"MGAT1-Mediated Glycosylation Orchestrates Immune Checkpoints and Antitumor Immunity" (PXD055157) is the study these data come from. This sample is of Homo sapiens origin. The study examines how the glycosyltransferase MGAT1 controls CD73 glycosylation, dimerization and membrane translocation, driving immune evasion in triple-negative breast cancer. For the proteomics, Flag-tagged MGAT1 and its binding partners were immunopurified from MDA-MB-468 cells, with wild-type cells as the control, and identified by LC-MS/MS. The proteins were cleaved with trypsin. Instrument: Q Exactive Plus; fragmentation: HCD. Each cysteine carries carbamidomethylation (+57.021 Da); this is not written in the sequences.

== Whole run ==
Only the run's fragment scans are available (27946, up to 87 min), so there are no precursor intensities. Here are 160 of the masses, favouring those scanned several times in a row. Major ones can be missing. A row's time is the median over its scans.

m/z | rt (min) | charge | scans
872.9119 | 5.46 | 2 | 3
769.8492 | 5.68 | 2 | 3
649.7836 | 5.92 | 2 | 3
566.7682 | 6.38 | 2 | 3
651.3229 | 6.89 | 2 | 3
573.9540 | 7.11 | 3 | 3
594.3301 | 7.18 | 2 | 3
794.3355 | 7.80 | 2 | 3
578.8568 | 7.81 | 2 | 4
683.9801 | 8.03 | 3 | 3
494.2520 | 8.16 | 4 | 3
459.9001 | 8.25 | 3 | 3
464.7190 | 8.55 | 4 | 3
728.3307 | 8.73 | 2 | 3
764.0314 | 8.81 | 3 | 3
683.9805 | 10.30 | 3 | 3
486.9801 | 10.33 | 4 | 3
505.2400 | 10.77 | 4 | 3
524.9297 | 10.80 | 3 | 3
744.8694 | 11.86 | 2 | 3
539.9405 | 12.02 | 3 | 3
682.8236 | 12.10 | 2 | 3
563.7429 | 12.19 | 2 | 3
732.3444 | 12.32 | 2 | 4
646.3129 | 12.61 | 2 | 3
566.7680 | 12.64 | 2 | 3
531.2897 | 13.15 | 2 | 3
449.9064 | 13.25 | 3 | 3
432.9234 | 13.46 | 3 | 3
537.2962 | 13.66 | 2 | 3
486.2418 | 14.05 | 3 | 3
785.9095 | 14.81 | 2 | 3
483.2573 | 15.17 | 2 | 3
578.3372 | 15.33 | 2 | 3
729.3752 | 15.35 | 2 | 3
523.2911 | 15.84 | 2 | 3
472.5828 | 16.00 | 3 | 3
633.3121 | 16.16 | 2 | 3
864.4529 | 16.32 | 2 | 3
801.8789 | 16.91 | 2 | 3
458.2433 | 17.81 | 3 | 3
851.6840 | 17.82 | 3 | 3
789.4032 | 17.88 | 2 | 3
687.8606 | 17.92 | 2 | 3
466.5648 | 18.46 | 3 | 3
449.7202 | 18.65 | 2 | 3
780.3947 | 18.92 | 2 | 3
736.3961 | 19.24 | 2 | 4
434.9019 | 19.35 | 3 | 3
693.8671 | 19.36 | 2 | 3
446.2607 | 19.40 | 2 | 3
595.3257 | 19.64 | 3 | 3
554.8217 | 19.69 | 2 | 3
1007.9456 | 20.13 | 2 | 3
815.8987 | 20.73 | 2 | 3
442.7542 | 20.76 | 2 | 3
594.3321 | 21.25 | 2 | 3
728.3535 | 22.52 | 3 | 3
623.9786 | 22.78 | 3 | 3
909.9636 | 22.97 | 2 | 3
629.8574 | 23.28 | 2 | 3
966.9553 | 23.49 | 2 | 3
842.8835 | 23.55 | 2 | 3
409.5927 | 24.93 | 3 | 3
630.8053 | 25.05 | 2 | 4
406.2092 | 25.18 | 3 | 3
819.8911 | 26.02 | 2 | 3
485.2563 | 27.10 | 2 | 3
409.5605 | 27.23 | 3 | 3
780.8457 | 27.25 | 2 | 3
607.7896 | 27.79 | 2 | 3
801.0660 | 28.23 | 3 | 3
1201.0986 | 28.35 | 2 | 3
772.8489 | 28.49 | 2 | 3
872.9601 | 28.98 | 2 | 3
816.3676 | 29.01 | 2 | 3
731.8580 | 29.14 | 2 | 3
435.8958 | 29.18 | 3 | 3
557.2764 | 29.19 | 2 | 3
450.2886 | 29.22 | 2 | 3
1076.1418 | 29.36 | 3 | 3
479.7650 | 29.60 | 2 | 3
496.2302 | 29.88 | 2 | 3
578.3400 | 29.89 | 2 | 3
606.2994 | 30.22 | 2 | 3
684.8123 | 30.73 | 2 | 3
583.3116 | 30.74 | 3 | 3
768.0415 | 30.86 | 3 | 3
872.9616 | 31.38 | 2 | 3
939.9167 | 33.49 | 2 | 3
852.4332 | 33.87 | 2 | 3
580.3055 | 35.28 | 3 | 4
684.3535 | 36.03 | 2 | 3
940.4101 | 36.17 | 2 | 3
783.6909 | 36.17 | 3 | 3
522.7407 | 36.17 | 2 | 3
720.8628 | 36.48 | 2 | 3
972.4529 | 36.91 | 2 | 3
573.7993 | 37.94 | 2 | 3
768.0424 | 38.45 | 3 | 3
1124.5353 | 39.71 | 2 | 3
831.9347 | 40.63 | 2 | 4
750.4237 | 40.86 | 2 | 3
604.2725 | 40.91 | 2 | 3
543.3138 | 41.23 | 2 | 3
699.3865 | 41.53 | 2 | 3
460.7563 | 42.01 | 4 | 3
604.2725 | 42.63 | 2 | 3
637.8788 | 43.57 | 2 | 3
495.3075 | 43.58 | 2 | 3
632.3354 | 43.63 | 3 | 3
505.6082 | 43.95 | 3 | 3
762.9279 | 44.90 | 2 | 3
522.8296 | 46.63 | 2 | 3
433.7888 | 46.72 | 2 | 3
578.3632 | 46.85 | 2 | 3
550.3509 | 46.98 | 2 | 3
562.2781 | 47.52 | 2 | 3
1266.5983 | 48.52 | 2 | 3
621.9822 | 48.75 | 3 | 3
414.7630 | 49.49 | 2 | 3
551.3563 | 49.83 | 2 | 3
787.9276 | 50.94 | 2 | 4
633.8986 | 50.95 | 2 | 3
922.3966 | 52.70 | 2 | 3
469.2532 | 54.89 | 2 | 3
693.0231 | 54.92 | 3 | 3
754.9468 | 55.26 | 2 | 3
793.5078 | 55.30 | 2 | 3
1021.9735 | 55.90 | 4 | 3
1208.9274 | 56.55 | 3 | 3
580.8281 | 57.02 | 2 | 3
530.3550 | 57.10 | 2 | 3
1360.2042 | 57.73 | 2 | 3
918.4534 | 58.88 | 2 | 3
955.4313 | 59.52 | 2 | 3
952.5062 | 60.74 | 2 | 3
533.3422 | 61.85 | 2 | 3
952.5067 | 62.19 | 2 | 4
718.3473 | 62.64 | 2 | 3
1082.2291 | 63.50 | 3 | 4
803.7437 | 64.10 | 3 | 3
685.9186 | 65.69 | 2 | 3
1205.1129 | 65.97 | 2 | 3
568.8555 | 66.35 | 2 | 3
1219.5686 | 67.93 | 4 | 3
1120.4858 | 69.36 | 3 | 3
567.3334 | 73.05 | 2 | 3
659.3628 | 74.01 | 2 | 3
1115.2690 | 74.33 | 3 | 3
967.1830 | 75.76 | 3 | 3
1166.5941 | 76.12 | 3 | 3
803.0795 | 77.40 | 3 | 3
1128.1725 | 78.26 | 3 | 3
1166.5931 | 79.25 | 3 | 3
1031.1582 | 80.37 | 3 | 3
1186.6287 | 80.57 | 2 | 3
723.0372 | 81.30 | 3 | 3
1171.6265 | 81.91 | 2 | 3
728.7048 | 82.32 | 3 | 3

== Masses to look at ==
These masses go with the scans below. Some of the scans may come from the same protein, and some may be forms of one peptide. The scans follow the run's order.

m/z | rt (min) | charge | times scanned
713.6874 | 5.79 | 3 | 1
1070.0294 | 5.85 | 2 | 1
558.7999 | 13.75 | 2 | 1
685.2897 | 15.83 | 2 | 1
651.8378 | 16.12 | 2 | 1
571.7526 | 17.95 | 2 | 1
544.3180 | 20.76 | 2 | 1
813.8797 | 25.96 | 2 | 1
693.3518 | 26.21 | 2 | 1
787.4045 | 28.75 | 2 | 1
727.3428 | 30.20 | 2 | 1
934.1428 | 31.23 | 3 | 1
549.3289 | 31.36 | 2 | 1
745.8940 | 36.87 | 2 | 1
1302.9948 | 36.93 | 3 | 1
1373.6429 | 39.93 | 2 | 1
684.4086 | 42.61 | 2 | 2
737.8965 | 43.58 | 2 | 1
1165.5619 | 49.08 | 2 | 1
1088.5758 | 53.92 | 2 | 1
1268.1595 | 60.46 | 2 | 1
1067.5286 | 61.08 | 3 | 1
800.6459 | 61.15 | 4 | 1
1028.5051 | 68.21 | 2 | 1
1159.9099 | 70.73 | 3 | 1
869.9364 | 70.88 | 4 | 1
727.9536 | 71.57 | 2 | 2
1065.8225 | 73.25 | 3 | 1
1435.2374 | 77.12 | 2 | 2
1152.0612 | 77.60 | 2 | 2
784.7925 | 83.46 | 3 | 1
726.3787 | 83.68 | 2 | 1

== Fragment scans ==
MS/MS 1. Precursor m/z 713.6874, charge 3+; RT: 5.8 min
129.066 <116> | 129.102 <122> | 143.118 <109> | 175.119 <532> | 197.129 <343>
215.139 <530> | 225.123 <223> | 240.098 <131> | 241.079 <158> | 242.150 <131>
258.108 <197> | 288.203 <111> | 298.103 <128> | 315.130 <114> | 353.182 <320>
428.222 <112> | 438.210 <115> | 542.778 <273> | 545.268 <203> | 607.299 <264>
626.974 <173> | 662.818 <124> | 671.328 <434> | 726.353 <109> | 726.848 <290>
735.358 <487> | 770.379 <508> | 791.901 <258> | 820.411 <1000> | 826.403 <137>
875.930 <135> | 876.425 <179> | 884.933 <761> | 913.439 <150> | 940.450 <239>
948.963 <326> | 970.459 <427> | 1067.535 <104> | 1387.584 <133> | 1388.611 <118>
Ions assigned: 175.119 (y1 +R); 545.268 (y5); 770.379 (y8 +PGA); 542.778 (y11++ +ASR); 607.299 (y12++ +E); 671.328 (y13++ +Q); 735.358 (y14++ +Q); 791.901 (y15++ +L); 820.411 (y16++ +G); 884.933 (y17++ +E); 948.963 (y18++ +Q); 662.818 (y13-NH3++); 726.353 (y14-H2O++); 726.848 (y14-NH3++); 875.930 (y17-H2O++); 876.425 (y17-NH3++); 940.450 (y18-NH3++); 225.123 (b2-H2O); 353.182 (b3-H2O); 215.139 (a2); 129.066 (internal-GA); 240.098 (internal-QE-H2O); 242.150 (internal-LQ); 258.108 (internal-QE); 315.130 (internal-QEG)
Matches:
1) ELQEGLQQEASRPGAPGSER | 99%
Protein: Caspase recruitment domain-containing protein 10 (CARD10, Q9BWT7)

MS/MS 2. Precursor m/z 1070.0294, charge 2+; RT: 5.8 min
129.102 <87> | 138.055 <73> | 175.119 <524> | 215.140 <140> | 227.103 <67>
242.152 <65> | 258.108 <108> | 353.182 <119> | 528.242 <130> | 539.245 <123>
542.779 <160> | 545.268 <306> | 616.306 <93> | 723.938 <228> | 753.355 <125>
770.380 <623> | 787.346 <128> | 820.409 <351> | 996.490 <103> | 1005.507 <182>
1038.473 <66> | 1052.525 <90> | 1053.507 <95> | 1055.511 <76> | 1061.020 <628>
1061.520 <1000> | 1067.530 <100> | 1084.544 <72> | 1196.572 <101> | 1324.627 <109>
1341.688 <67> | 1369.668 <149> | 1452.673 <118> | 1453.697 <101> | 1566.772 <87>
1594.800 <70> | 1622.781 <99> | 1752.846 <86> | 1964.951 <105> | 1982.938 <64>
The same neutral mass as scan 1, in a different charge state and at about the same time. The peaks in common include that scan's y1, y5, y8, y11++ and y16++.
Ions assigned: 175.119 (y1 +R); 545.268 (y5); 616.306 (y6 +A); 770.380 (y8 +PG); 1084.544 (y11 +ASR); 542.779 (y11++); 820.409 (y16++); 1005.507 (y19++ +LQE); 1055.511 (b9); 1369.668 (b12 +ASR); 1594.800 (b15 +PGA); 1964.951 (b19); 528.242 (y5-NH3); 753.355 (y8-NH3); 996.490 (y10-NH3); 1067.530 (y11-NH3); 1196.572 (y12-NH3); 1324.627 (y13-NH3); 1452.673 (y14-NH3); 1622.781 (y16-NH3); 353.182 (b3-H2O); 539.245 (b5-H2O); 1038.473 (b9-NH3); 215.140 (a2); 1061.020 (prec-H2O++); 1061.520 (prec-NH3++); 242.152 (internal-LQ); 258.108 (internal-QE)
Matches:
1) ELQEGLQQEASRPGAPGSER | 90%
Protein: Caspase recruitment domain-containing protein 10 (CARD10, Q9BWT7)

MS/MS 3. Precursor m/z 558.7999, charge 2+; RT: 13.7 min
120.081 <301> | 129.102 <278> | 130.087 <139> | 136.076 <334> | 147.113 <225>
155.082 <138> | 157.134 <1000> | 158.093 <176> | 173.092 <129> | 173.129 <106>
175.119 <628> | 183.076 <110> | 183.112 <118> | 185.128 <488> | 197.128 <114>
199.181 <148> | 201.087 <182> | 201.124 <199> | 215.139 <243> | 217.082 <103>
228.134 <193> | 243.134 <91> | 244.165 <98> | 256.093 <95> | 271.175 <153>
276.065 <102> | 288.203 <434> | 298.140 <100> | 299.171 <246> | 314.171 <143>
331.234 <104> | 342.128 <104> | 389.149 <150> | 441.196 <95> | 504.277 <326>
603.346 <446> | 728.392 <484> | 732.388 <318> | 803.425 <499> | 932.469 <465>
Ions assigned: -
Matches: no confident match

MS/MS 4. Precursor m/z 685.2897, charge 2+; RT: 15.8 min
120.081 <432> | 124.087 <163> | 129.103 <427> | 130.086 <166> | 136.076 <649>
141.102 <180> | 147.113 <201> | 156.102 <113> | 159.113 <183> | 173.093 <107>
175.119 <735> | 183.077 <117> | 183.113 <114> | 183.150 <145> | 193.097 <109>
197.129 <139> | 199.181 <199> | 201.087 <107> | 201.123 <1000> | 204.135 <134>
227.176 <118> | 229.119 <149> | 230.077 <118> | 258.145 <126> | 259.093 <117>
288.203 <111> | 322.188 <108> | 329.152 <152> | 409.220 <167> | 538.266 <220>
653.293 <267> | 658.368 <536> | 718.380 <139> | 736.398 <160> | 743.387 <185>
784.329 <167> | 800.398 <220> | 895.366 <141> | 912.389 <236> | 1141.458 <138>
Ions assigned: 175.119 (y1 +R); 322.188 (y2 +F); 409.220 (y3 +S); 538.266 (y4 +E); 653.293 (y5 +D); 784.329 (y6 +M); 912.389 (y7 +Q); 1141.458 (y9 +ND); 229.119 (b2 +DI); 895.366 (y7-NH3); 201.123 (a2); 230.077 (internal-ND); 120.081 (imm. F)
Matches:
1) DINDQMDESFR | 99%
Protein: Pleckstrin homology-like domain family B member 2 (PHLDB2, Q86SQ0)

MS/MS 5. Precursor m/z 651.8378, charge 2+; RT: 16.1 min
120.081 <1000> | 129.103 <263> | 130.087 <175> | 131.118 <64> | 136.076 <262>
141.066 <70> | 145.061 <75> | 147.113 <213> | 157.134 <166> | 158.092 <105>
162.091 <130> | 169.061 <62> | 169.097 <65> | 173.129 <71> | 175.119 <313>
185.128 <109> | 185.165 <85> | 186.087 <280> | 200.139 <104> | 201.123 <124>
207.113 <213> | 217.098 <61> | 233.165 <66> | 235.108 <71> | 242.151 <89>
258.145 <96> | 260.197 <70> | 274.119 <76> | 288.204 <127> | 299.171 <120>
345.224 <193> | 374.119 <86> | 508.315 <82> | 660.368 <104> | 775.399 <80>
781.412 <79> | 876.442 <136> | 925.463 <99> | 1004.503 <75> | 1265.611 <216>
Ions assigned: 175.119 (y1 +R); 288.204 (y2 +L); 345.224 (y3 +G); 660.368 (y6 +LSD); 775.399 (y7 +D); 876.442 (y8 +T); 1004.503 (y9 +Q); 186.087 (b2 +AN); 299.171 (b3 +L); 169.061 (b2-NH3); 158.092 (a2)
Matches:
1) ANLQTDLSDGLR | 99%
Protein: Filamin-A (FLNA, P21333)

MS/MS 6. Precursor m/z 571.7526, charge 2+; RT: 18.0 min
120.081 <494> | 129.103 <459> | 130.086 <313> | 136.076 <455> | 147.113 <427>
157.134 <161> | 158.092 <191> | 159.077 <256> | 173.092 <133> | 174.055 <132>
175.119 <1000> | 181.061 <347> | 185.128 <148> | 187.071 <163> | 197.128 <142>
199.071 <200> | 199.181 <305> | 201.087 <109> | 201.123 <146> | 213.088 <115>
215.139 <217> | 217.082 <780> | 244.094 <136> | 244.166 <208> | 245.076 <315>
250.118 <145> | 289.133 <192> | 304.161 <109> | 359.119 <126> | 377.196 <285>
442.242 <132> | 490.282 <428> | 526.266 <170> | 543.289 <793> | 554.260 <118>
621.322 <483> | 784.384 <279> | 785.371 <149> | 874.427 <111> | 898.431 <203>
Ions assigned: 175.119 (y1 +R); 377.196 (y3 +AM); 490.282 (y4 +I); 621.322 (y5 +M); 784.384 (y6 +Y); 898.431 (y7 +N); 245.076 (b2 +DE); 359.119 (b3 +N); 158.092 (y1-NH3); 289.133 (y2-NH3); 217.082 (a2); 157.134 (internal-IA-CO); 185.128 (internal-IA); 244.094 (internal-EN); 136.076 (imm. Y)
Matches:
1) DENYMIAMR | 99%
Protein: Caspase recruitment domain-containing protein 10 (CARD10, Q9BWT7)

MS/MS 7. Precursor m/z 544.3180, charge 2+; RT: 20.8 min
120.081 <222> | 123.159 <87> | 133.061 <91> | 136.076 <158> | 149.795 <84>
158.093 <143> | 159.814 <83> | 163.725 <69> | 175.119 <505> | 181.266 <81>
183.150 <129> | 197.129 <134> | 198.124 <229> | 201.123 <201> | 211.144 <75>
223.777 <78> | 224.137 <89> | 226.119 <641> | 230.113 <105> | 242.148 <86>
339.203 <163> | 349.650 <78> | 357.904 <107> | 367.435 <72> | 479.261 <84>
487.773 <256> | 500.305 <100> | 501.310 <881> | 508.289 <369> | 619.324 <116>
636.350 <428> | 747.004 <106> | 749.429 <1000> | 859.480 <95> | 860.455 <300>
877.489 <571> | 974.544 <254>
Ions assigned: 175.119 (y1 +R); 508.289 (y4 +GYL); 636.350 (y5 +Q); 749.429 (y6 +L); 877.489 (y7 +Q); 974.544 (y8 +P); 487.773 (y8++); 211.144 (b2 +IP); 339.203 (b3 +Q); 158.093 (y1-NH3); 619.324 (y5-NH3); 860.455 (y7-NH3); 479.261 (y8-NH3++); 183.150 (a2); 198.124 (internal-PQ-CO); 226.119 (internal-PQ); 242.148 (internal-QL); 136.076 (imm. Y)
Matches:
1) IPQLQGYLR | 99%
Protein: Large ribosomal subunit protein eL6 (RPL6, Q02878)

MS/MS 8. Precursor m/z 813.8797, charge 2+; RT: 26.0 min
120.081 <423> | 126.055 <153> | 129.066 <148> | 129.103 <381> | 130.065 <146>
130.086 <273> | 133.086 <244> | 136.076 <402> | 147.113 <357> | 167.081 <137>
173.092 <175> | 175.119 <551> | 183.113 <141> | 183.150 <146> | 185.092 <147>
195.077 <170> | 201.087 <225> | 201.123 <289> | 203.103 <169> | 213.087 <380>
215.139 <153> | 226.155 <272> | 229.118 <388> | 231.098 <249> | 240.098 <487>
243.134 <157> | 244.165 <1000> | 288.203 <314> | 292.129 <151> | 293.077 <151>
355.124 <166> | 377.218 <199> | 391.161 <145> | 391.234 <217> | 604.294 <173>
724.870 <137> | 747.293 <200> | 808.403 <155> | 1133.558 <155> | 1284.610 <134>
Ions assigned: 147.113 (y1 +K); 244.165 (y2 +P); 391.234 (y3 +F); 229.118 (b2 +LD); 129.103 (y1-H2O); 130.086 (y1-NH3); 226.155 (y2-H2O); 201.123 (a2); 391.161 (internal-QDF); 747.293 (internal-PDYQQD); 120.081 (imm. F); 136.076 (imm. Y)
Matches:
1) LDNPDYQQDFFPK | 85%
2) other | 15%
Protein: Epidermal growth factor receptor (EGFR, P00533)

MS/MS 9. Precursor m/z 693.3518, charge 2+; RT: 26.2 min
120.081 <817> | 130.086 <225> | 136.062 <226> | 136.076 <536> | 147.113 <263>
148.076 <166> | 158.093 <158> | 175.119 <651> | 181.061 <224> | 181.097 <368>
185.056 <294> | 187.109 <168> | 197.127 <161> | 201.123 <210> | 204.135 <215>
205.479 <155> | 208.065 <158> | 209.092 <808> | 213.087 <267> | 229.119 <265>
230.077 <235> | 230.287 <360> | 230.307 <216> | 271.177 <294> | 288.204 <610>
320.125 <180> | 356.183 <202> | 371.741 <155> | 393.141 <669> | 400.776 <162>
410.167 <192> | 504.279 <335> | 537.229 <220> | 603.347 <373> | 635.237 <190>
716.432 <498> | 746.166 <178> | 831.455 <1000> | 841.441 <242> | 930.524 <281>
Ions assigned: 175.119 (y1 +R); 288.204 (y2 +L); 504.279 (y4 +SE); 603.347 (y5 +V); 716.432 (y6 +L); 831.455 (y7 +D); 930.524 (y8 +V); 158.093 (y1-NH3); 271.177 (y2-NH3); 209.092 (b2-H2O); 537.229 (b5-H2O); 187.109 (internal-VS); 201.123 (internal-DL-CO); 213.087 (internal-PD); 229.119 (internal-DL); 230.077 (internal-DN)
Matches:
1) EPDNVDLVSELR | 99%
Protein: Caspase recruitment domain-containing protein 10 (CARD10, Q9BWT7)

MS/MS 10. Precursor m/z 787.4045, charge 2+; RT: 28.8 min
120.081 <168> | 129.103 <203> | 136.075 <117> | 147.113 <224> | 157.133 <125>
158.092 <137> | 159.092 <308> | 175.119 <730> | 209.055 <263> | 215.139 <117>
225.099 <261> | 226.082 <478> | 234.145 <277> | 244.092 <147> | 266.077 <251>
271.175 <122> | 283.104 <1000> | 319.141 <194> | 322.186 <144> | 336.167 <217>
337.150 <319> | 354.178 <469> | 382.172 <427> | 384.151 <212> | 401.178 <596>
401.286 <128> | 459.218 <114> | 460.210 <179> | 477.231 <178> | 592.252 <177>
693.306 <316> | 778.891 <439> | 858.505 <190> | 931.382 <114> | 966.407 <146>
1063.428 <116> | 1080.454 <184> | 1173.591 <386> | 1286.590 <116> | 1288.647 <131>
Ions assigned: 175.119 (y1 +R); 401.286 (y3 +LL); 858.505 (y8); 1288.647 (y11 +DWE); 401.178 (b3 +RED); 931.382 (b8); 1286.590 (b11 +LEL); 158.092 (y1-NH3); 271.175 (y2-NH3); 384.151 (b3-NH3); 778.891 (prec-NH3++); 159.092 (imm. W)
Matches:
1) REDWEAGSLELLR | 99%
Protein: Caspase recruitment domain-containing protein 10 (CARD10, Q9BWT7)

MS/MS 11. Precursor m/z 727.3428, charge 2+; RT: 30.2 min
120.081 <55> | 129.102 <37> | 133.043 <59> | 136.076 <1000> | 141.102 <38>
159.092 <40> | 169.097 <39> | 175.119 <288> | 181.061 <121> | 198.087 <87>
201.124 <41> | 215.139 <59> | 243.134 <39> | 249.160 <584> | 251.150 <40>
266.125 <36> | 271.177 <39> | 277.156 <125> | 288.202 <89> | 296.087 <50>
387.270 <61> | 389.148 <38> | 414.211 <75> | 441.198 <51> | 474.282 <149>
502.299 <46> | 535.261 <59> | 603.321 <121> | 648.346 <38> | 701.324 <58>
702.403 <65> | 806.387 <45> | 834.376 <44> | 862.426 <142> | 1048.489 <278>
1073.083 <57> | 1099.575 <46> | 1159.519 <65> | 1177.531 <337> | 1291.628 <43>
Ions assigned: 175.119 (y1 +R); 288.202 (y2 +L); 474.282 (y3 +W); 603.321 (y4 +E); 862.426 (y6 +CV); 1048.489 (y8 +GE); 1177.531 (y9 +E); 277.156 (b2 +YL); 271.177 (y2-NH3); 1159.519 (y9-H2O); 249.160 (a2); 215.139 (internal-LE-CO); 243.134 (internal-LE); 389.148 (internal-ECV); 133.043 (imm. C(cam)); 136.076 (imm. Y); 159.092 (imm. W)
Matches:
1) YLEGECVEWLR | 99%
Protein: HLA class I histocompatibility antigen, B alpha chain (HLA-B, P01889)

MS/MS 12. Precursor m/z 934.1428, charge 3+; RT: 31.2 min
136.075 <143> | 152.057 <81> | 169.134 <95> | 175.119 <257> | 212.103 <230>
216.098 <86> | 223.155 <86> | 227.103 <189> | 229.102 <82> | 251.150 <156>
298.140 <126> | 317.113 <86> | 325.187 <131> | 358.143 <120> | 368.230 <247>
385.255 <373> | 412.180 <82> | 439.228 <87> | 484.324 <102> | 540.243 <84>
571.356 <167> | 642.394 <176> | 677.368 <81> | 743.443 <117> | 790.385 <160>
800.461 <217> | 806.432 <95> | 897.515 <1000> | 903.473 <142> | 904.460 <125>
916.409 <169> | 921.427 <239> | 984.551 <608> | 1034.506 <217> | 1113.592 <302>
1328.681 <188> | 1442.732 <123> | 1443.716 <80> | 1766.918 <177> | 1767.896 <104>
Ions assigned: 175.119 (y1 +R); 385.255 (y3 +PL); 484.324 (y4 +V); 571.356 (y5 +S); 642.394 (y6 +A); 743.443 (y7 +T); 800.461 (y8 +G); 897.515 (y9 +P); 984.551 (y10 +S); 1113.592 (y11 +E); 1328.681 (y13 +SQ); 1442.732 (y14 +N); 1766.918 (y17 +PNL); 229.102 (b2 +MP); 358.143 (b3 +E); 921.427 (b8); 1034.506 (b9 +L); 368.230 (y3-NH3); 212.103 (internal-PN); 216.098 (internal-SQ); 223.155 (internal-LH-CO); 227.103 (internal-PE); 251.150 (internal-LH); 298.140 (internal-PEA); 325.187 (internal-LPN); 412.180 (internal-PEAN); 439.228 (internal-PNLN); 540.243 (internal-PEANQ)
Matches:
1) MPEANQLHLPNLNSQESPGTASVPLR | 99%
Protein: Isoform 4 of LIM and calponin homology domains-containing protein 1 (LIMCH1, Q9UPQ0-4)

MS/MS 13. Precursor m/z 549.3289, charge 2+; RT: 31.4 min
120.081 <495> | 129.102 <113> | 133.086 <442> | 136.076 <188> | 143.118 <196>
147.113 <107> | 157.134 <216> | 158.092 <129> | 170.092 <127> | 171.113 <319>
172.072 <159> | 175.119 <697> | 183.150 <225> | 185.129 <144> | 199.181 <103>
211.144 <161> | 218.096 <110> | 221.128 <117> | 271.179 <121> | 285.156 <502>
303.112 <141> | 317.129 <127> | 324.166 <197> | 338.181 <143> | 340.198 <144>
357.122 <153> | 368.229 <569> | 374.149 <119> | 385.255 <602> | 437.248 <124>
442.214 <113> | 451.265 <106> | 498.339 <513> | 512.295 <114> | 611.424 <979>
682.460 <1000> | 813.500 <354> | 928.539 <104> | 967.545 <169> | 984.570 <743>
Ions assigned: 175.119 (y1 +R); 385.255 (y3 +PI); 498.339 (y4 +L); 611.424 (y5 +L); 682.460 (y6 +A); 813.500 (y7 +M); 984.570 (y9 +GN); 171.113 (b2 +IG); 285.156 (b3 +N); 158.092 (y1-NH3); 271.179 (y2-NH3); 368.229 (y3-NH3); 967.545 (y9-NH3); 143.118 (a2); 157.134 (internal-AL-CO); 172.072 (internal-GN); 183.150 (internal-LP-CO); 185.129 (internal-AL); 211.144 (internal-LP); 303.112 (internal-GNM); 317.129 (internal-NMA); 374.149 (internal-GNMA)
Matches:
1) IGNMALLPIR | 99%
Protein: Actin-related protein 2/3 complex subunit 3 (ARPC3, O15145)

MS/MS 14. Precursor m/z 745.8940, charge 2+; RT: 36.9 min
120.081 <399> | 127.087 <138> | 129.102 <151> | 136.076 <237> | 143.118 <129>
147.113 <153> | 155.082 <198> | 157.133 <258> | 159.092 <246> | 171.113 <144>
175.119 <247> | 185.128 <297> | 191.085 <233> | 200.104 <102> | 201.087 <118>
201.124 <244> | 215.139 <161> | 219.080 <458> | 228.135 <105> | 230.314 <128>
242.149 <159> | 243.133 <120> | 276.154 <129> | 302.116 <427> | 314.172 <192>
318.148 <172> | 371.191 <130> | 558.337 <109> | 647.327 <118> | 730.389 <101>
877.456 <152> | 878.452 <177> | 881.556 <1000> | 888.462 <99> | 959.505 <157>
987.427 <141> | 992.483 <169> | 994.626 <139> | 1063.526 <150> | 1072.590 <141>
Ions assigned: 147.113 (y1 +K); 276.154 (y2 +E); 647.327 (y5 +EEI); 888.462 (y7 +QL); 959.505 (y8 +A); 1072.590 (y9 +L); 219.080 (b2 +M(+15.99)A); 129.102 (y1-H2O); 155.082 (b2-CH4SO); 302.116 (b3-H2O); 191.085 (a2); 371.191 (internal-QLE)
Matches:
1) M(+15.99)ATVLAQLEEIEK | 99%
Protein: Caspase recruitment domain-containing protein 10 (CARD10, Q9BWT7)

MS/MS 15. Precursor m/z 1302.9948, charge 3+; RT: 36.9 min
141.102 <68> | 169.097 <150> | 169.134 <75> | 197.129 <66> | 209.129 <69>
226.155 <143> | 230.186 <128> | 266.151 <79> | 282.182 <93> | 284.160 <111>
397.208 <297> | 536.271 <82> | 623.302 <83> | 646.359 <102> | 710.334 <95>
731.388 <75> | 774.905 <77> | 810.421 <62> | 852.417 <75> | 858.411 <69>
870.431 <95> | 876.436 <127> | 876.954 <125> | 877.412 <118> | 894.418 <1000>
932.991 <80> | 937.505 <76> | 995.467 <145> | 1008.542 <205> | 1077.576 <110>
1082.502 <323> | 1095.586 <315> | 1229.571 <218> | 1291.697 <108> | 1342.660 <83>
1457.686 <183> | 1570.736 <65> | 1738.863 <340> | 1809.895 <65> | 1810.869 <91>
Ions assigned: 536.271 (y5); 623.302 (y6 +S); 710.334 (y7 +S); 894.418 (y9 +PS); 995.467 (y10 +T); 1082.502 (y11 +S); 1229.571 (y12 +F); 1342.660 (y13 +I); 1457.686 (y14 +D); 1570.736 (y15 +I); 1738.863 (y17 +PA); 1809.895 (y18 +A); 226.155 (b2 +KP); 937.505 (b9); 1008.542 (b10 +A); 1095.586 (b11 +S); 1291.697 (b13 +PV); 646.359 (b13++); 876.436 (b19++); 932.991 (b20++ +I); 209.129 (b2-NH3); 1077.576 (b11-H2O); 731.388 (b15-H2O++); 774.905 (b16-H2O++); 810.421 (b17-H2O++); 141.102 (internal-AP-CO); 169.097 (internal-AP); 169.134 (internal-PV-CO); 197.129 (internal-PV); 266.151 (internal-SPV-H2O); 282.182 (internal-PAI); 284.160 (internal-SPV); 397.208 (internal-PAID)
Matches:
1) KPHTSLTTAASPVSTSAGGIMTAPAIDIFSTPSSSNSTSK as its M+1 isotope | 90%
Protein: Phosphatidylinositol-binding clathrin assembly protein (PICALM, Q13492)

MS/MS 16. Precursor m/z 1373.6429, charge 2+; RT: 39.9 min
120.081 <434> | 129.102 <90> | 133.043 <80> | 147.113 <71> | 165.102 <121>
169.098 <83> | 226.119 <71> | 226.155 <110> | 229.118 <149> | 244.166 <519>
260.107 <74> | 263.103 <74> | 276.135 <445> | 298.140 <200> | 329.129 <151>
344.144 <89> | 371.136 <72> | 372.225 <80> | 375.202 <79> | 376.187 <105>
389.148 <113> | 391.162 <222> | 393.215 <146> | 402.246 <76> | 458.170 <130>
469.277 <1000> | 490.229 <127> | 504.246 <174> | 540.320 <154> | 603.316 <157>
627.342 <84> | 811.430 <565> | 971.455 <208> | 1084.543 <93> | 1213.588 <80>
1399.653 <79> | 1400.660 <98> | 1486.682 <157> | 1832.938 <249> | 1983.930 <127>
Ions assigned: 147.113 (y1 +K); 244.166 (y2 +P); 372.225 (y4 +GA); 469.277 (y5 +P); 627.342 (y7 +SA); 811.430 (y9 +PS); 971.455 (y10 +C); 1084.543 (y11 +L); 1213.588 (y12 +E); 1399.653 (y14 +GE); 1486.682 (y15 +S); 1983.930 (y20); 229.118 (b2 +LD); 376.187 (b3 +F); 504.246 (b4 +Q); 603.316 (b5 +V); 129.102 (y1-H2O); 226.155 (y2-H2O); 169.098 (internal-PA); 226.119 (internal-APG); 260.107 (internal-VC); 263.103 (internal-DF); 276.135 (internal-FQ); 298.140 (internal-PAE); 329.129 (internal-CPA); 375.202 (internal-FQV); 391.162 (internal-DFQ); 458.170 (internal-CPAE); 490.229 (internal-DFQV); 120.081 (imm. F); 133.043 (imm. C(cam)); 1400.660 (y14 isotope)
Matches:
1) LDFQVCPAESLSGEELCPSSAPGAPK | 99%
Protein: Caspase recruitment domain-containing protein 10 (CARD10, Q9BWT7)

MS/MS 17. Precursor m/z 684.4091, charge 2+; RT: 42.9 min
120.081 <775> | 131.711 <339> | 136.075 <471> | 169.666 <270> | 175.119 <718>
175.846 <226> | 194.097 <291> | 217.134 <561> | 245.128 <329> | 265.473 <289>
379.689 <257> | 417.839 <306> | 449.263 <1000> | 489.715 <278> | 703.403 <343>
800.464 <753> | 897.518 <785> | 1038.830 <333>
Ions assigned: 175.119 (y1 +R); 800.464 (y8); 897.518 (y9 +P); 449.263 (y9++); 217.134 (internal-PF-CO); 245.128 (internal-PF); 120.081 (imm. F)
Matches:
1) ILPFPPSAGSILR | 90%
Protein: Caspase recruitment domain-containing protein 10 (CARD10, Q9BWT7)

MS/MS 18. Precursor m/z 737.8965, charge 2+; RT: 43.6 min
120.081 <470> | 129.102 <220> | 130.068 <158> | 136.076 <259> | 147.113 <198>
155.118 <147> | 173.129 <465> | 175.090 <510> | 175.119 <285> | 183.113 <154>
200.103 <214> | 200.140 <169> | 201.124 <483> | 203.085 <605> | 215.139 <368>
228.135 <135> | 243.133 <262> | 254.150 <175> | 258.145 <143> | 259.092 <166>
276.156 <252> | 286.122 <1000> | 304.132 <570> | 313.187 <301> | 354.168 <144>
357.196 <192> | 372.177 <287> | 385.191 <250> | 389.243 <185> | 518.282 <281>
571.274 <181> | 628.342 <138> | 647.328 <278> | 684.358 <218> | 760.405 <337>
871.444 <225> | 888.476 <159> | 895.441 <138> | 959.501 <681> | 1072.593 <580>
Compared with scan 14, this peptide measures about 16.00 Da lighter. Recurring here: that scan's y1, y2, y5, y7, y8 and y9. Moved by the same mass: that scan's b2 to 203.085.
Ions assigned: 147.113 (y1 +K); 276.156 (y2 +E); 389.243 (y3 +I); 518.282 (y4 +E); 647.328 (y5 +E); 760.405 (y6 +L); 888.476 (y7 +Q); 959.501 (y8 +A); 1072.593 (y9 +L); 203.085 (b2 +MA); 304.132 (b3 +T); 129.102 (y1-H2O); 258.145 (y2-H2O); 871.444 (y7-NH3); 628.342 (y11-NH3++); 286.122 (b3-H2O); 385.191 (b4-H2O); 175.090 (a2); 173.129 (internal-TV-CO); 183.113 (internal-TV-H2O); 200.103 (internal-AQ); 201.124 (internal-TV); 215.139 (internal-LE-CO); 243.133 (internal-LE); 259.092 (internal-EE); 313.187 (internal-LAQ); 354.168 (internal-LEE-H2O); 372.177 (internal-LEE)
Matches:
1) MATVLAQLEEIEK | 99%
Protein: Caspase recruitment domain-containing protein 10 (CARD10, Q9BWT7)

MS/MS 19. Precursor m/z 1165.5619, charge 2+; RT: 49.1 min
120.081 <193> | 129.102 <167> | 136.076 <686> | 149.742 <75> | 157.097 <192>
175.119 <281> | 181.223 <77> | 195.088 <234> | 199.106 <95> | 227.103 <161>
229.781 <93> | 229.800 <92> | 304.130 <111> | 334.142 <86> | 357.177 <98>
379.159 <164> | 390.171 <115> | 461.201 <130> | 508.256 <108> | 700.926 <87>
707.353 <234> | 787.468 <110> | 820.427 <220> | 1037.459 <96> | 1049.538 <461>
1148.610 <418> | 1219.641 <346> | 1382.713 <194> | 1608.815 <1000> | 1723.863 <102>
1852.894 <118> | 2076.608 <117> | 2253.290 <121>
Ions assigned: 175.119 (y1 +R); 508.256 (y4 +TTM); 707.353 (y6 +AQ); 820.427 (y7 +L); 1049.538 (y9 +TQ); 1148.610 (y10 +V); 1219.641 (y11 +A); 1382.713 (y12 +Y); 1608.815 (y14 +PE); 1723.863 (y15 +D); 1852.894 (y16 +E); 379.159 (b4); 304.130 (b3-H2O); 129.102 (internal-GV-CO); 157.097 (internal-GV); 199.106 (internal-PE-CO); 227.103 (internal-PE); 334.142 (internal-TTM); 461.201 (internal-PEYA); 136.076 (imm. Y)
Matches:
1) ASYGVEDPEYAVTQLAQTTMR | 90%
Protein: Stomatin-like protein 2, mitochondrial (STOML2, Q9UJZ1)

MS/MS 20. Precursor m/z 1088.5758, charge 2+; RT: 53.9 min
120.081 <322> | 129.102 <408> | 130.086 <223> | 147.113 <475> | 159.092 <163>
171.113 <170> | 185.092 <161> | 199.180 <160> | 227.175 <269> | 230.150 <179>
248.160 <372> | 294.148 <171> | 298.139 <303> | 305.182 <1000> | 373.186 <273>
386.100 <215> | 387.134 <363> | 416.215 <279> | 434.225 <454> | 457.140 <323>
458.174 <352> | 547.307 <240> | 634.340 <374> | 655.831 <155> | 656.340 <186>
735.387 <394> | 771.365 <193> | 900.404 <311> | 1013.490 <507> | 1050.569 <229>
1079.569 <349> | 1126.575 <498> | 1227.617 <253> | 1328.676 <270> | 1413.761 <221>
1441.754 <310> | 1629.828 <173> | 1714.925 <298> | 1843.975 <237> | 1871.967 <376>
Ions assigned: 147.113 (y1 +K); 248.160 (y2 +T); 305.182 (y3 +G); 434.225 (y4 +E); 547.307 (y5 +L); 634.340 (y6 +S); 735.387 (y7 +T); 1050.569 (y10 +TTL); 171.113 (b2 +GL); 656.340 (b6); 771.365 (b7 +D); 900.404 (b8 +E); 1013.490 (b9 +L); 1126.575 (b10 +L); 1227.617 (b11 +T); 1328.676 (b12 +T); 1441.754 (b13 +L); 1629.828 (b15 +TS); 1871.967 (b17 +LE); 129.102 (y1-H2O); 130.086 (y1-NH3); 230.150 (y2-H2O); 416.215 (y4-H2O); 655.831 (b12-H2O++); 1413.761 (a13); 1843.975 (a17); 1079.569 (prec-H2O++); 199.180 (internal-LL-CO); 227.175 (internal-LL)
Matches:
1) GLEAERDELLTTLTSLEGTK | 99%
Protein: Caspase recruitment domain-containing protein 10 (CARD10, Q9BWT7)

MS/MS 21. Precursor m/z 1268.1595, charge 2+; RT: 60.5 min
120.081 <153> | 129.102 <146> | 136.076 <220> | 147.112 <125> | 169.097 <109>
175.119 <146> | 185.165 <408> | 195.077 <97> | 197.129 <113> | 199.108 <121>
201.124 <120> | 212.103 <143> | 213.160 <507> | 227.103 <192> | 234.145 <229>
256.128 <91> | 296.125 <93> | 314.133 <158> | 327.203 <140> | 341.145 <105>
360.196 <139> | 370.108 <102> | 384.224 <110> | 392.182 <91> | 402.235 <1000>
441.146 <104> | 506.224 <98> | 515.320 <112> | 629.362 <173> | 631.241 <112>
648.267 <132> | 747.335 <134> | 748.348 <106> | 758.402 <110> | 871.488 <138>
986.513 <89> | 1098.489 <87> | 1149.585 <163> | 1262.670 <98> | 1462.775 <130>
Ions assigned: 147.112 (y1 +K); 234.145 (y2 +S); 402.235 (y4 +PA); 515.320 (y5 +L); 629.362 (y6 +N); 758.402 (y7 +E); 871.488 (y8 +L); 986.513 (y9 +D); 1149.585 (y10 +Y); 1262.670 (y11 +L); 1462.775 (y13 +SL); 213.160 (b2 +LV); 327.203 (b3 +N); 129.102 (y1-H2O); 384.224 (y4-H2O); 185.165 (a2); 169.097 (internal-PA); 199.108 (internal-PE-CO); 201.124 (internal-SL); 212.103 (internal-NP); 227.103 (internal-PE); 256.128 (internal-PAS); 296.125 (internal-PES-H2O); 314.133 (internal-PES); 341.145 (internal-NPE); 392.182 (internal-LYD); 648.267 (internal-PESGYN); 136.076 (imm. Y)
Matches:
1) LVNPESGYNVSLLYDLENLPASK | 99%
Protein: Actin-related protein 2/3 complex subunit 2 (ARPC2, O15144)

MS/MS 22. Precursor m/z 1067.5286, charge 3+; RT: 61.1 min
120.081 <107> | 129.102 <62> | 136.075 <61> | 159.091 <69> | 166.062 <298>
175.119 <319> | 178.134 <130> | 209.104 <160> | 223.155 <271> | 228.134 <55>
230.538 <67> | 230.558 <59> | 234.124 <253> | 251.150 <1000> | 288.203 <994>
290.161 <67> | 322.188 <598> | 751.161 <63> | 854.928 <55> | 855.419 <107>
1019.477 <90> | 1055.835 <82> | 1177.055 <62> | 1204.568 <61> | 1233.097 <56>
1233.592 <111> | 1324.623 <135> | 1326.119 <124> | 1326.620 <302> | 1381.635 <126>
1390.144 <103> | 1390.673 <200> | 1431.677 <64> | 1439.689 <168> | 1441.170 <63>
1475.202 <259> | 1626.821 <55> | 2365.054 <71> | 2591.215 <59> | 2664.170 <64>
Ions assigned: 175.119 (y1 +R); 288.203 (y2 +L); 1324.623 (y10); 854.928 (y13++ +LRD); 1019.477 (y16++ +AEE); 1233.097 (y19++ +LQW); 1326.119 (y21++ +GE); 1390.144 (y22++ +Q); 1439.689 (y23++ +V); 1475.202 (y24++ +A); 251.150 (b2 +LH); 322.188 (b3 +A); 1381.635 (y22-NH3++); 1390.673 (b23-NH3++); 223.155 (a2); 209.104 (internal-HA); 228.134 (internal-VQ); 136.075 (imm. Y); 159.091 (imm. W); 1233.592 (y19++ isotope); 1326.620 (y21++ isotope)
Matches:
1) LHAVQGELQWAEELRDQYLQEMEDLR as its M+1 isotope | 90%
Protein: Caspase recruitment domain-containing protein 10 (CARD10, Q9BWT7)

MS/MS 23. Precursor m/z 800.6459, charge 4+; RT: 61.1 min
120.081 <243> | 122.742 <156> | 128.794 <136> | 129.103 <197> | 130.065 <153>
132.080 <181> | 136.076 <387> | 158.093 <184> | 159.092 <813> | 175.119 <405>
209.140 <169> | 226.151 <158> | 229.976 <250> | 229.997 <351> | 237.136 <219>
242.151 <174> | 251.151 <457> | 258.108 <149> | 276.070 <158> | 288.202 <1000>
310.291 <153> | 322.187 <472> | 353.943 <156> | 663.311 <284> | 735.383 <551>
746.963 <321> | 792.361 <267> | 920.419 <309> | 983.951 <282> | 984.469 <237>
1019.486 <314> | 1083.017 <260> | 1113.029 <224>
Ions assigned: 175.119 (y1 +R); 288.202 (y2 +L); 663.311 (y5 +MED); 792.361 (y6 +E); 920.419 (y7 +Q); 983.951 (y15++); 1019.486 (y16++ +A); 251.151 (b2 +LH); 322.187 (b3 +A); 735.383 (b7); 158.093 (y1-NH3); 242.151 (internal-LQ); 258.108 (internal-QE); 136.076 (imm. Y); 159.092 (imm. W)
Matches:
1) LHAVQGELQWAEELRDQYLQEMEDLR | 90%
Protein: Caspase recruitment domain-containing protein 10 (CARD10, Q9BWT7)

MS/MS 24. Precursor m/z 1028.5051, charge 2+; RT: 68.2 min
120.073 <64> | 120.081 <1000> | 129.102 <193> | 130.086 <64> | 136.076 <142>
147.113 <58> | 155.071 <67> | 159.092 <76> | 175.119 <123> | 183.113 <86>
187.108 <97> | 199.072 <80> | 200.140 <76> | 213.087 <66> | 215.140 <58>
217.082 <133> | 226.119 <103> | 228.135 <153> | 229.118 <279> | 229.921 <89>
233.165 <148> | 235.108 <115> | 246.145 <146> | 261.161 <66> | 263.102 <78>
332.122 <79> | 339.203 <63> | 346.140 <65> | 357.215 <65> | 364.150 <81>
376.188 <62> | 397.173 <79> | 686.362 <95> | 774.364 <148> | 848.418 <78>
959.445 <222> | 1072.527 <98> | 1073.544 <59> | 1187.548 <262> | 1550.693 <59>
Ions assigned: 246.145 (y2 +NL); 357.215 (b3 +KLD); 774.364 (b7); 959.445 (b9 +GQ); 1072.527 (b10 +L); 1187.548 (b11 +D); 1550.693 (b14 +FSE); 228.135 (y2-H2O); 229.118 (y2-NH3); 339.203 (b3-H2O); 199.072 (internal-DT-H2O); 217.082 (internal-DT); 233.165 (internal-FL-CO); 235.108 (internal-FS); 261.161 (internal-FL); 263.102 (internal-DF); 346.140 (internal-FSE-H2O); 364.150 (internal-FSE); 376.188 (internal-LDF); 120.081 (imm. F)
Matches:
1) KLDTNSDGQLDFSEFLNL | 90%
Protein: Protein S100-A11 (S100A11, P31949)

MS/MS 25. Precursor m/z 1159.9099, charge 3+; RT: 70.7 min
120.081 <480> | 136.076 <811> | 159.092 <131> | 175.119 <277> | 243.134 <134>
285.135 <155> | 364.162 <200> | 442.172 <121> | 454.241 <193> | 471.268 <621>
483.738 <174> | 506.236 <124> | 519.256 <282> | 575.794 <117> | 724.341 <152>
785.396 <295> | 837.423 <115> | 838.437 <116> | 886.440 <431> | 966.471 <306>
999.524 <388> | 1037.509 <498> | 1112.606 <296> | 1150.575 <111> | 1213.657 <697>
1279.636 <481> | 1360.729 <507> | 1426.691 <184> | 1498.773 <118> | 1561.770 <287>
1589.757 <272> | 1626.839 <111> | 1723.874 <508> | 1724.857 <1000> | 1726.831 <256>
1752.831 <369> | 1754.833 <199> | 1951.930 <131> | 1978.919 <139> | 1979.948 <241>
Ions assigned: 175.119 (y1 +R); 471.268 (y4 +PAQ); 785.396 (y7 +GQE); 886.440 (y8 +T); 999.524 (y9 +L); 1112.606 (y10 +L); 1213.657 (y11 +T); 1360.729 (y12 +F); 1626.839 (y14 +EH); 1723.874 (y15 +P); 506.236 (b4); 724.341 (b6 +AF); 837.423 (b7 +L); 966.471 (b8 +E); 483.738 (b8++); 1037.509 (b9 +A); 519.256 (b9++); 1150.575 (b10 +L); 575.794 (b10++); 1279.636 (b11 +E); 1426.691 (b12 +F); 1589.757 (b13 +Y); 1752.831 (b14 +Y); 1978.919 (b16 +PE); 454.241 (y4-NH3); 1561.770 (a13); 243.134 (internal-LE); 285.135 (internal-HF); 364.162 (internal-PEH); 120.081 (imm. F); 136.076 (imm. Y)
Matches:
1) RGYEAFLEALEFYYPEHFTLLTGQEPAQR as its M+2 isotope | 99%
Protein: Caspase recruitment domain-containing protein 10 (CARD10, Q9BWT7)

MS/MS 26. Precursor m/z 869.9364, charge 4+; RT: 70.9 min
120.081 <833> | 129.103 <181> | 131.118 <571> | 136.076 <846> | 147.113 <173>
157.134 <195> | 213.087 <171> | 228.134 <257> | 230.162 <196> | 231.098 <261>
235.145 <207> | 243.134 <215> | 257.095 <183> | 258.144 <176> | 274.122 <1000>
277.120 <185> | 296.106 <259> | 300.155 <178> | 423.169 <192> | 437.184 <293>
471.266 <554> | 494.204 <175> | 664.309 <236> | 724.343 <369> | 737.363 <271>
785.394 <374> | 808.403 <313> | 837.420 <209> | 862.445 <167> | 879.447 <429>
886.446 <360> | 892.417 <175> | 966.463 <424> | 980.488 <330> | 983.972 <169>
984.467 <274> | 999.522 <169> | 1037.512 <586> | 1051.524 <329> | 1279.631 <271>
Ions assigned: 471.266 (y4); 785.394 (y7 +GQE); 886.446 (y8 +T); 999.522 (y9 +L); 862.445 (y15++); 724.343 (b6); 837.420 (b7 +L); 966.463 (b8 +E); 1037.512 (b9 +A); 1279.631 (b11 +LE); 243.134 (internal-LE); 277.120 (internal-EF); 120.081 (imm. F); 136.076 (imm. Y)
Matches:
1) RGYEAFLEALEFYYPEHFTLLTGQEPAQR as its M+1 isotope | 90%
Protein: Caspase recruitment domain-containing protein 10 (CARD10, Q9BWT7)

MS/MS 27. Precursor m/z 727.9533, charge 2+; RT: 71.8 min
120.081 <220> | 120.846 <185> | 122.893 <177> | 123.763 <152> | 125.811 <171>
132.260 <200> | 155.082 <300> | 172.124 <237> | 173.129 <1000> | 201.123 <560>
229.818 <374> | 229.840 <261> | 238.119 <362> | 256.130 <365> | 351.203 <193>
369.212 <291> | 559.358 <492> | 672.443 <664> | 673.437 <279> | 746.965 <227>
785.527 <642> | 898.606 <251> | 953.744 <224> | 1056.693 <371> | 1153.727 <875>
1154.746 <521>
Ions assigned: 559.358 (y5); 672.443 (y6 +I); 785.527 (y7 +L); 898.606 (y8 +I); 1056.693 (y10 +GT); 1153.727 (y11 +P); 201.123 (b2 +SI); 173.129 (a2); 155.082 (internal-PG); 238.119 (internal-TPG-H2O); 256.130 (internal-TPG); 369.212 (internal-ITPG)
Matches:
1) SITPGTILIILTGR | 99%
Protein: Large ribosomal subunit protein eL6 (RPL6, Q02878)

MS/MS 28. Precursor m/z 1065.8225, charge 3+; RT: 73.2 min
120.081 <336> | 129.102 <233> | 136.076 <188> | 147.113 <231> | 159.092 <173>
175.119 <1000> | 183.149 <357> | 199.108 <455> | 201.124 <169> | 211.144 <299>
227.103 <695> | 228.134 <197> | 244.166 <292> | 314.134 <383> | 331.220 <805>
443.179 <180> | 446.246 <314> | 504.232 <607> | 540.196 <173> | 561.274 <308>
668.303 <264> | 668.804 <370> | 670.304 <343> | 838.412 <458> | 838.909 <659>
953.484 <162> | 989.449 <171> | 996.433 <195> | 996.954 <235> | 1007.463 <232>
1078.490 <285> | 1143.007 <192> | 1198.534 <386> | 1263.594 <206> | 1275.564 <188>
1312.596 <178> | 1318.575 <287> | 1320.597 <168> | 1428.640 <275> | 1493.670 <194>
Ions assigned: 175.119 (y1 +R); 331.220 (y2 +R); 446.246 (y3 +D); 561.274 (y4 +D); 1007.463 (y8); 504.232 (y8++); 668.303 (y12++); 838.412 (y15++ +NLI); 1078.490 (y18++ +FW(+31.99)D); 1143.007 (y19++ +E); 1263.594 (y21++ +LQ); 1320.597 (y22++ +N); 1428.640 (y24++ +SE); 211.144 (b2 +LP); 670.304 (b6); 989.449 (y8-H2O); 1318.575 (y12-NH3); 996.433 (y17-NH3++); 1198.534 (y20-NH3++); 183.149 (a2); 199.108 (internal-PE-CO); 201.124 (internal-VT); 227.103 (internal-PE); 228.134 (internal-NL); 314.134 (internal-PES); 443.179 (internal-PESE); 120.081 (imm. F); 159.092 (imm. W); 668.804 (y12++ isotope); 838.909 (y15++ isotope)
Matches:
1) LPESENLQEFW(+31.99)DNLIGGVDMVTDDDRR | 85%
2) other | 15%
Protein: Fatty acid synthase (FASN, P49327)

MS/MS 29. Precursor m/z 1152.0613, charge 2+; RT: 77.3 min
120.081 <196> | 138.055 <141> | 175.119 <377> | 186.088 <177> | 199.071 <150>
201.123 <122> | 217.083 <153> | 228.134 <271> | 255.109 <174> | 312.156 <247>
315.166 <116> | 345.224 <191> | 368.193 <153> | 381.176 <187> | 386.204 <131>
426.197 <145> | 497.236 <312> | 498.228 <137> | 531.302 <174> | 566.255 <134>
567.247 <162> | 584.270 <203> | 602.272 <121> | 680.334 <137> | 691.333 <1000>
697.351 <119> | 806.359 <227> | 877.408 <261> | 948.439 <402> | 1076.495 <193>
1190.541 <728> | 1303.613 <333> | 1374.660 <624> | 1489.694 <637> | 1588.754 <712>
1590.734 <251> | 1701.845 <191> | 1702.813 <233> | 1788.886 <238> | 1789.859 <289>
Ions assigned: 175.119 (y1 +R); 345.224 (y3 +GI); 531.302 (y4 +W); 691.333 (y5 +C); 806.359 (y6 +D); 877.408 (y7 +A); 948.439 (y8 +A); 1076.495 (y9 +Q); 1190.541 (y10 +N); 1303.613 (y11 +I); 1374.660 (y12 +A); 1489.694 (y13 +D); 1588.754 (y14 +V); 1701.845 (y15 +I); 1788.886 (y16 +S); 217.083 (b2 +ES); 602.272 (b6); 199.071 (b2-H2O); 312.156 (b3-H2O); 426.197 (b4-H2O); 497.236 (b5-H2O); 498.228 (b5-NH3); 584.270 (b6-H2O); 697.351 (b7-H2O); 186.088 (internal-NA); 201.123 (internal-SL); 228.134 (internal-LN); 315.166 (internal-SLN); 386.204 (internal-SLNA)
Matches:
1) ESLNASIVDAINQAADCWGIR | 99%
Protein: Stomatin-like protein 2, mitochondrial (STOML2, Q9UJZ1)

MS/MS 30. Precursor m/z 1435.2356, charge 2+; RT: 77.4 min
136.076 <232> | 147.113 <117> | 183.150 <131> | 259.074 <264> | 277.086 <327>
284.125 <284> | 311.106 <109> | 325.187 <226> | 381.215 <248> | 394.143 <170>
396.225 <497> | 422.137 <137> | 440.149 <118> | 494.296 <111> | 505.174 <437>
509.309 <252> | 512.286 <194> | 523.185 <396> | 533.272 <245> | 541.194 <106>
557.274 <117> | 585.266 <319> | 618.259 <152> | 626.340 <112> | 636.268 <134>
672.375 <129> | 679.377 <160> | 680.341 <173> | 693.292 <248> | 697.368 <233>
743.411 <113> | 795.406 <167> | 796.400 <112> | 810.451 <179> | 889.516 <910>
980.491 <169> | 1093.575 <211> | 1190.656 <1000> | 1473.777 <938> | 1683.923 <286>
Ions assigned: 147.113 (y1 +K); 381.215 (y3 +YA); 494.296 (y4 +I); 679.377 (y6 +NA); 889.516 (y8 +PL); 1190.656 (y11 +PGF); 1473.777 (y14 +PGE); 1683.923 (y16 +PI); 277.086 (b2 +EM(+15.99)); 440.149 (b3 +Y); 541.194 (b4 +T); 259.074 (b2-H2O); 422.137 (b3-H2O); 523.185 (b4-H2O); 636.268 (b5-H2O); 693.292 (b6-H2O); 284.125 (internal-PGE); 311.106 (internal-M(+15.99)Y); 325.187 (internal-PLN); 396.225 (internal-PLNA); 509.309 (internal-PLNAI); 512.286 (internal-PGFPL); 585.266 (internal-PGEPGF); 672.375 (internal-PLNAIY); 136.076 (imm. Y)
Matches:
1) EM(+15.99)YTLGITNFPIPGEPGFPLNAIYAK | 90%
Protein: Actin-related protein 2/3 complex subunit 3 (ARPC3, O15145)

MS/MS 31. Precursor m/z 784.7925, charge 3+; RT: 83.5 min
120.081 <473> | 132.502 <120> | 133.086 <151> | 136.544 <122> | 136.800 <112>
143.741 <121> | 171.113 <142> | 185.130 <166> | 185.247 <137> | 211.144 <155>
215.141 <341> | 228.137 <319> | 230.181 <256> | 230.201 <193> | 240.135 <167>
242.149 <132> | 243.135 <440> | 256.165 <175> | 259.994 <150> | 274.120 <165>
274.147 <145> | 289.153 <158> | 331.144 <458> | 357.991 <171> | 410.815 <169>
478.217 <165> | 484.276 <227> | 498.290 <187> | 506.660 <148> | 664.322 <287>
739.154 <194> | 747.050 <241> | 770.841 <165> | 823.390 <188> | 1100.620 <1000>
Ions assigned: 478.217 (y4); 664.322 (y6 +SV); 1100.620 (y10); 243.135 (b2 +LE); 484.276 (b5 +VAA); 215.141 (a2); 242.149 (internal-VAA); 256.165 (internal-AAL); 331.144 (internal-LGC)
Matches:
1) LEVAALVLGCLIPLILSVGHQH | 60%
2) other | 40%
Protein: Zinc transporter ZIP9 (SLC39A9, Q9NUM3), if the peptide is right

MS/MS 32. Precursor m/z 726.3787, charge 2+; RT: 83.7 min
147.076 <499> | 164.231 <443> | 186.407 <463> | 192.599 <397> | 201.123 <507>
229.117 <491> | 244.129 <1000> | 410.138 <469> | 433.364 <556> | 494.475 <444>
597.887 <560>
Ions assigned: 147.076 (y1 +Q); 244.129 (y2 +P); 229.117 (b2 +DL); 201.123 (a2)
Matches:
1) DLSTLLTM(+15.99)FGLPQ | 90%
Protein: Peroxisomal targeting signal 1 receptor (PEX5, P50542)

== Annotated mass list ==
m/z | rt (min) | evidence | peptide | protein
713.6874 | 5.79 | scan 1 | ELQEGLQQEASRPGAPGSER | CARD10
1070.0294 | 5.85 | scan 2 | ELQEGLQQEASRPGAPGSER | CARD10
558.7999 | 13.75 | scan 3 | unknown | -
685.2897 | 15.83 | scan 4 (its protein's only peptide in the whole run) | DINDQMDESFR | PHLDB2 (rests on one peptide)
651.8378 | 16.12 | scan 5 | ANLQTDLSDGLR | FLNA
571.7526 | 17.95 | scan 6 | DENYMIAMR | CARD10
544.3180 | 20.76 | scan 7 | IPQLQGYLR | RPL6
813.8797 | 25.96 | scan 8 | LDNPDYQQDFFPK | EGFR
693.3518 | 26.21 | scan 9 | EPDNVDLVSELR | CARD10
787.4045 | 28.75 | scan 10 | REDWEAGSLELLR | CARD10
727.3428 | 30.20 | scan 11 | YLEGECVEWLR | HLA-B
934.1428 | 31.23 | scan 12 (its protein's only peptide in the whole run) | MPEANQLHLPNLNSQESPGTASVPLR | LIMCH1 (rests on one peptide)
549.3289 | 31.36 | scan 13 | IGNMALLPIR | ARPC3
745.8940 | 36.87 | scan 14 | M(+15.99)ATVLAQLEEIEK | CARD10
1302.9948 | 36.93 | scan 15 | KPHTSLTTAASPVSTSAGGIMTAPAIDIFSTPSSSNSTSK as its M+1 isotope | PICALM
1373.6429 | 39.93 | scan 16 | LDFQVCPAESLSGEELCPSSAPGAPK | CARD10
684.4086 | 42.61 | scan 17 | ILPFPPSAGSILR | CARD10
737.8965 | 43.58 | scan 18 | MATVLAQLEEIEK | CARD10
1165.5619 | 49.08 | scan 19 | ASYGVEDPEYAVTQLAQTTMR | STOML2
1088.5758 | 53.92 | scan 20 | GLEAERDELLTTLTSLEGTK | CARD10
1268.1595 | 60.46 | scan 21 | LVNPESGYNVSLLYDLENLPASK | ARPC2
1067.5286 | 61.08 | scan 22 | LHAVQGELQWAEELRDQYLQEMEDLR as its M+1 isotope | CARD10
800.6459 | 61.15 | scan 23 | LHAVQGELQWAEELRDQYLQEMEDLR | CARD10
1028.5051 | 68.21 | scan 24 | KLDTNSDGQLDFSEFLNL | S100A11
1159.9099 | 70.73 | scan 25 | RGYEAFLEALEFYYPEHFTLLTGQEPAQR as its M+2 isotope | CARD10
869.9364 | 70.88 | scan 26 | RGYEAFLEALEFYYPEHFTLLTGQEPAQR as its M+1 isotope | CARD10
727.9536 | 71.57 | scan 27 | SITPGTILIILTGR | RPL6
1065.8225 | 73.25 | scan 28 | LPESENLQEFW(+31.99)DNLIGGVDMVTDDDRR | FASN
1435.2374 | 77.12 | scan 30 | EM(+15.99)YTLGITNFPIPGEPGFPLNAIYAK | ARPC3
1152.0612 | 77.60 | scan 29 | ESLNASIVDAINQAADCWGIR | STOML2
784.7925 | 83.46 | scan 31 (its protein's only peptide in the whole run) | LEVAALVLGCLIPLILSVGHQH (uncertain) | SLC39A9, if the peptide is right (rests on one peptide)
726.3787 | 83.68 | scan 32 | DLSTLLTM(+15.99)FGLPQ | PEX5

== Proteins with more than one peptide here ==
- Scans 1, 2, 6, 9, 10, 14, 16, 17, 18, 20, 22, 23, 25 and 26: 10 peptides of Caspase recruitment domain-containing protein 10 (CARD10, Q9BWT7). These scans cover residues 91-119, 189-201, 204-212, 273-284, 296-315, 339-364, 381-393, 425-444, 521-533 and 871-896 of its 1032 residues.
- Scans 7 and 27: 2 peptides of Large ribosomal subunit protein eL6 (RPL6, Q02878). These scans cover residues 143-156 and 264-272 of its 288 residues.
- Scans 13 and 30: 2 peptides of Actin-related protein 2/3 complex subunit 3 (ARPC3, O15145). These scans cover residues 16-25 and 94-119 of its 178 residues.
- Scans 19 and 29: 2 peptides of Stomatin-like protein 2, mitochondrial (STOML2, Q9UJZ1). These scans cover residues 115-135 and 151-171 of its 356 residues.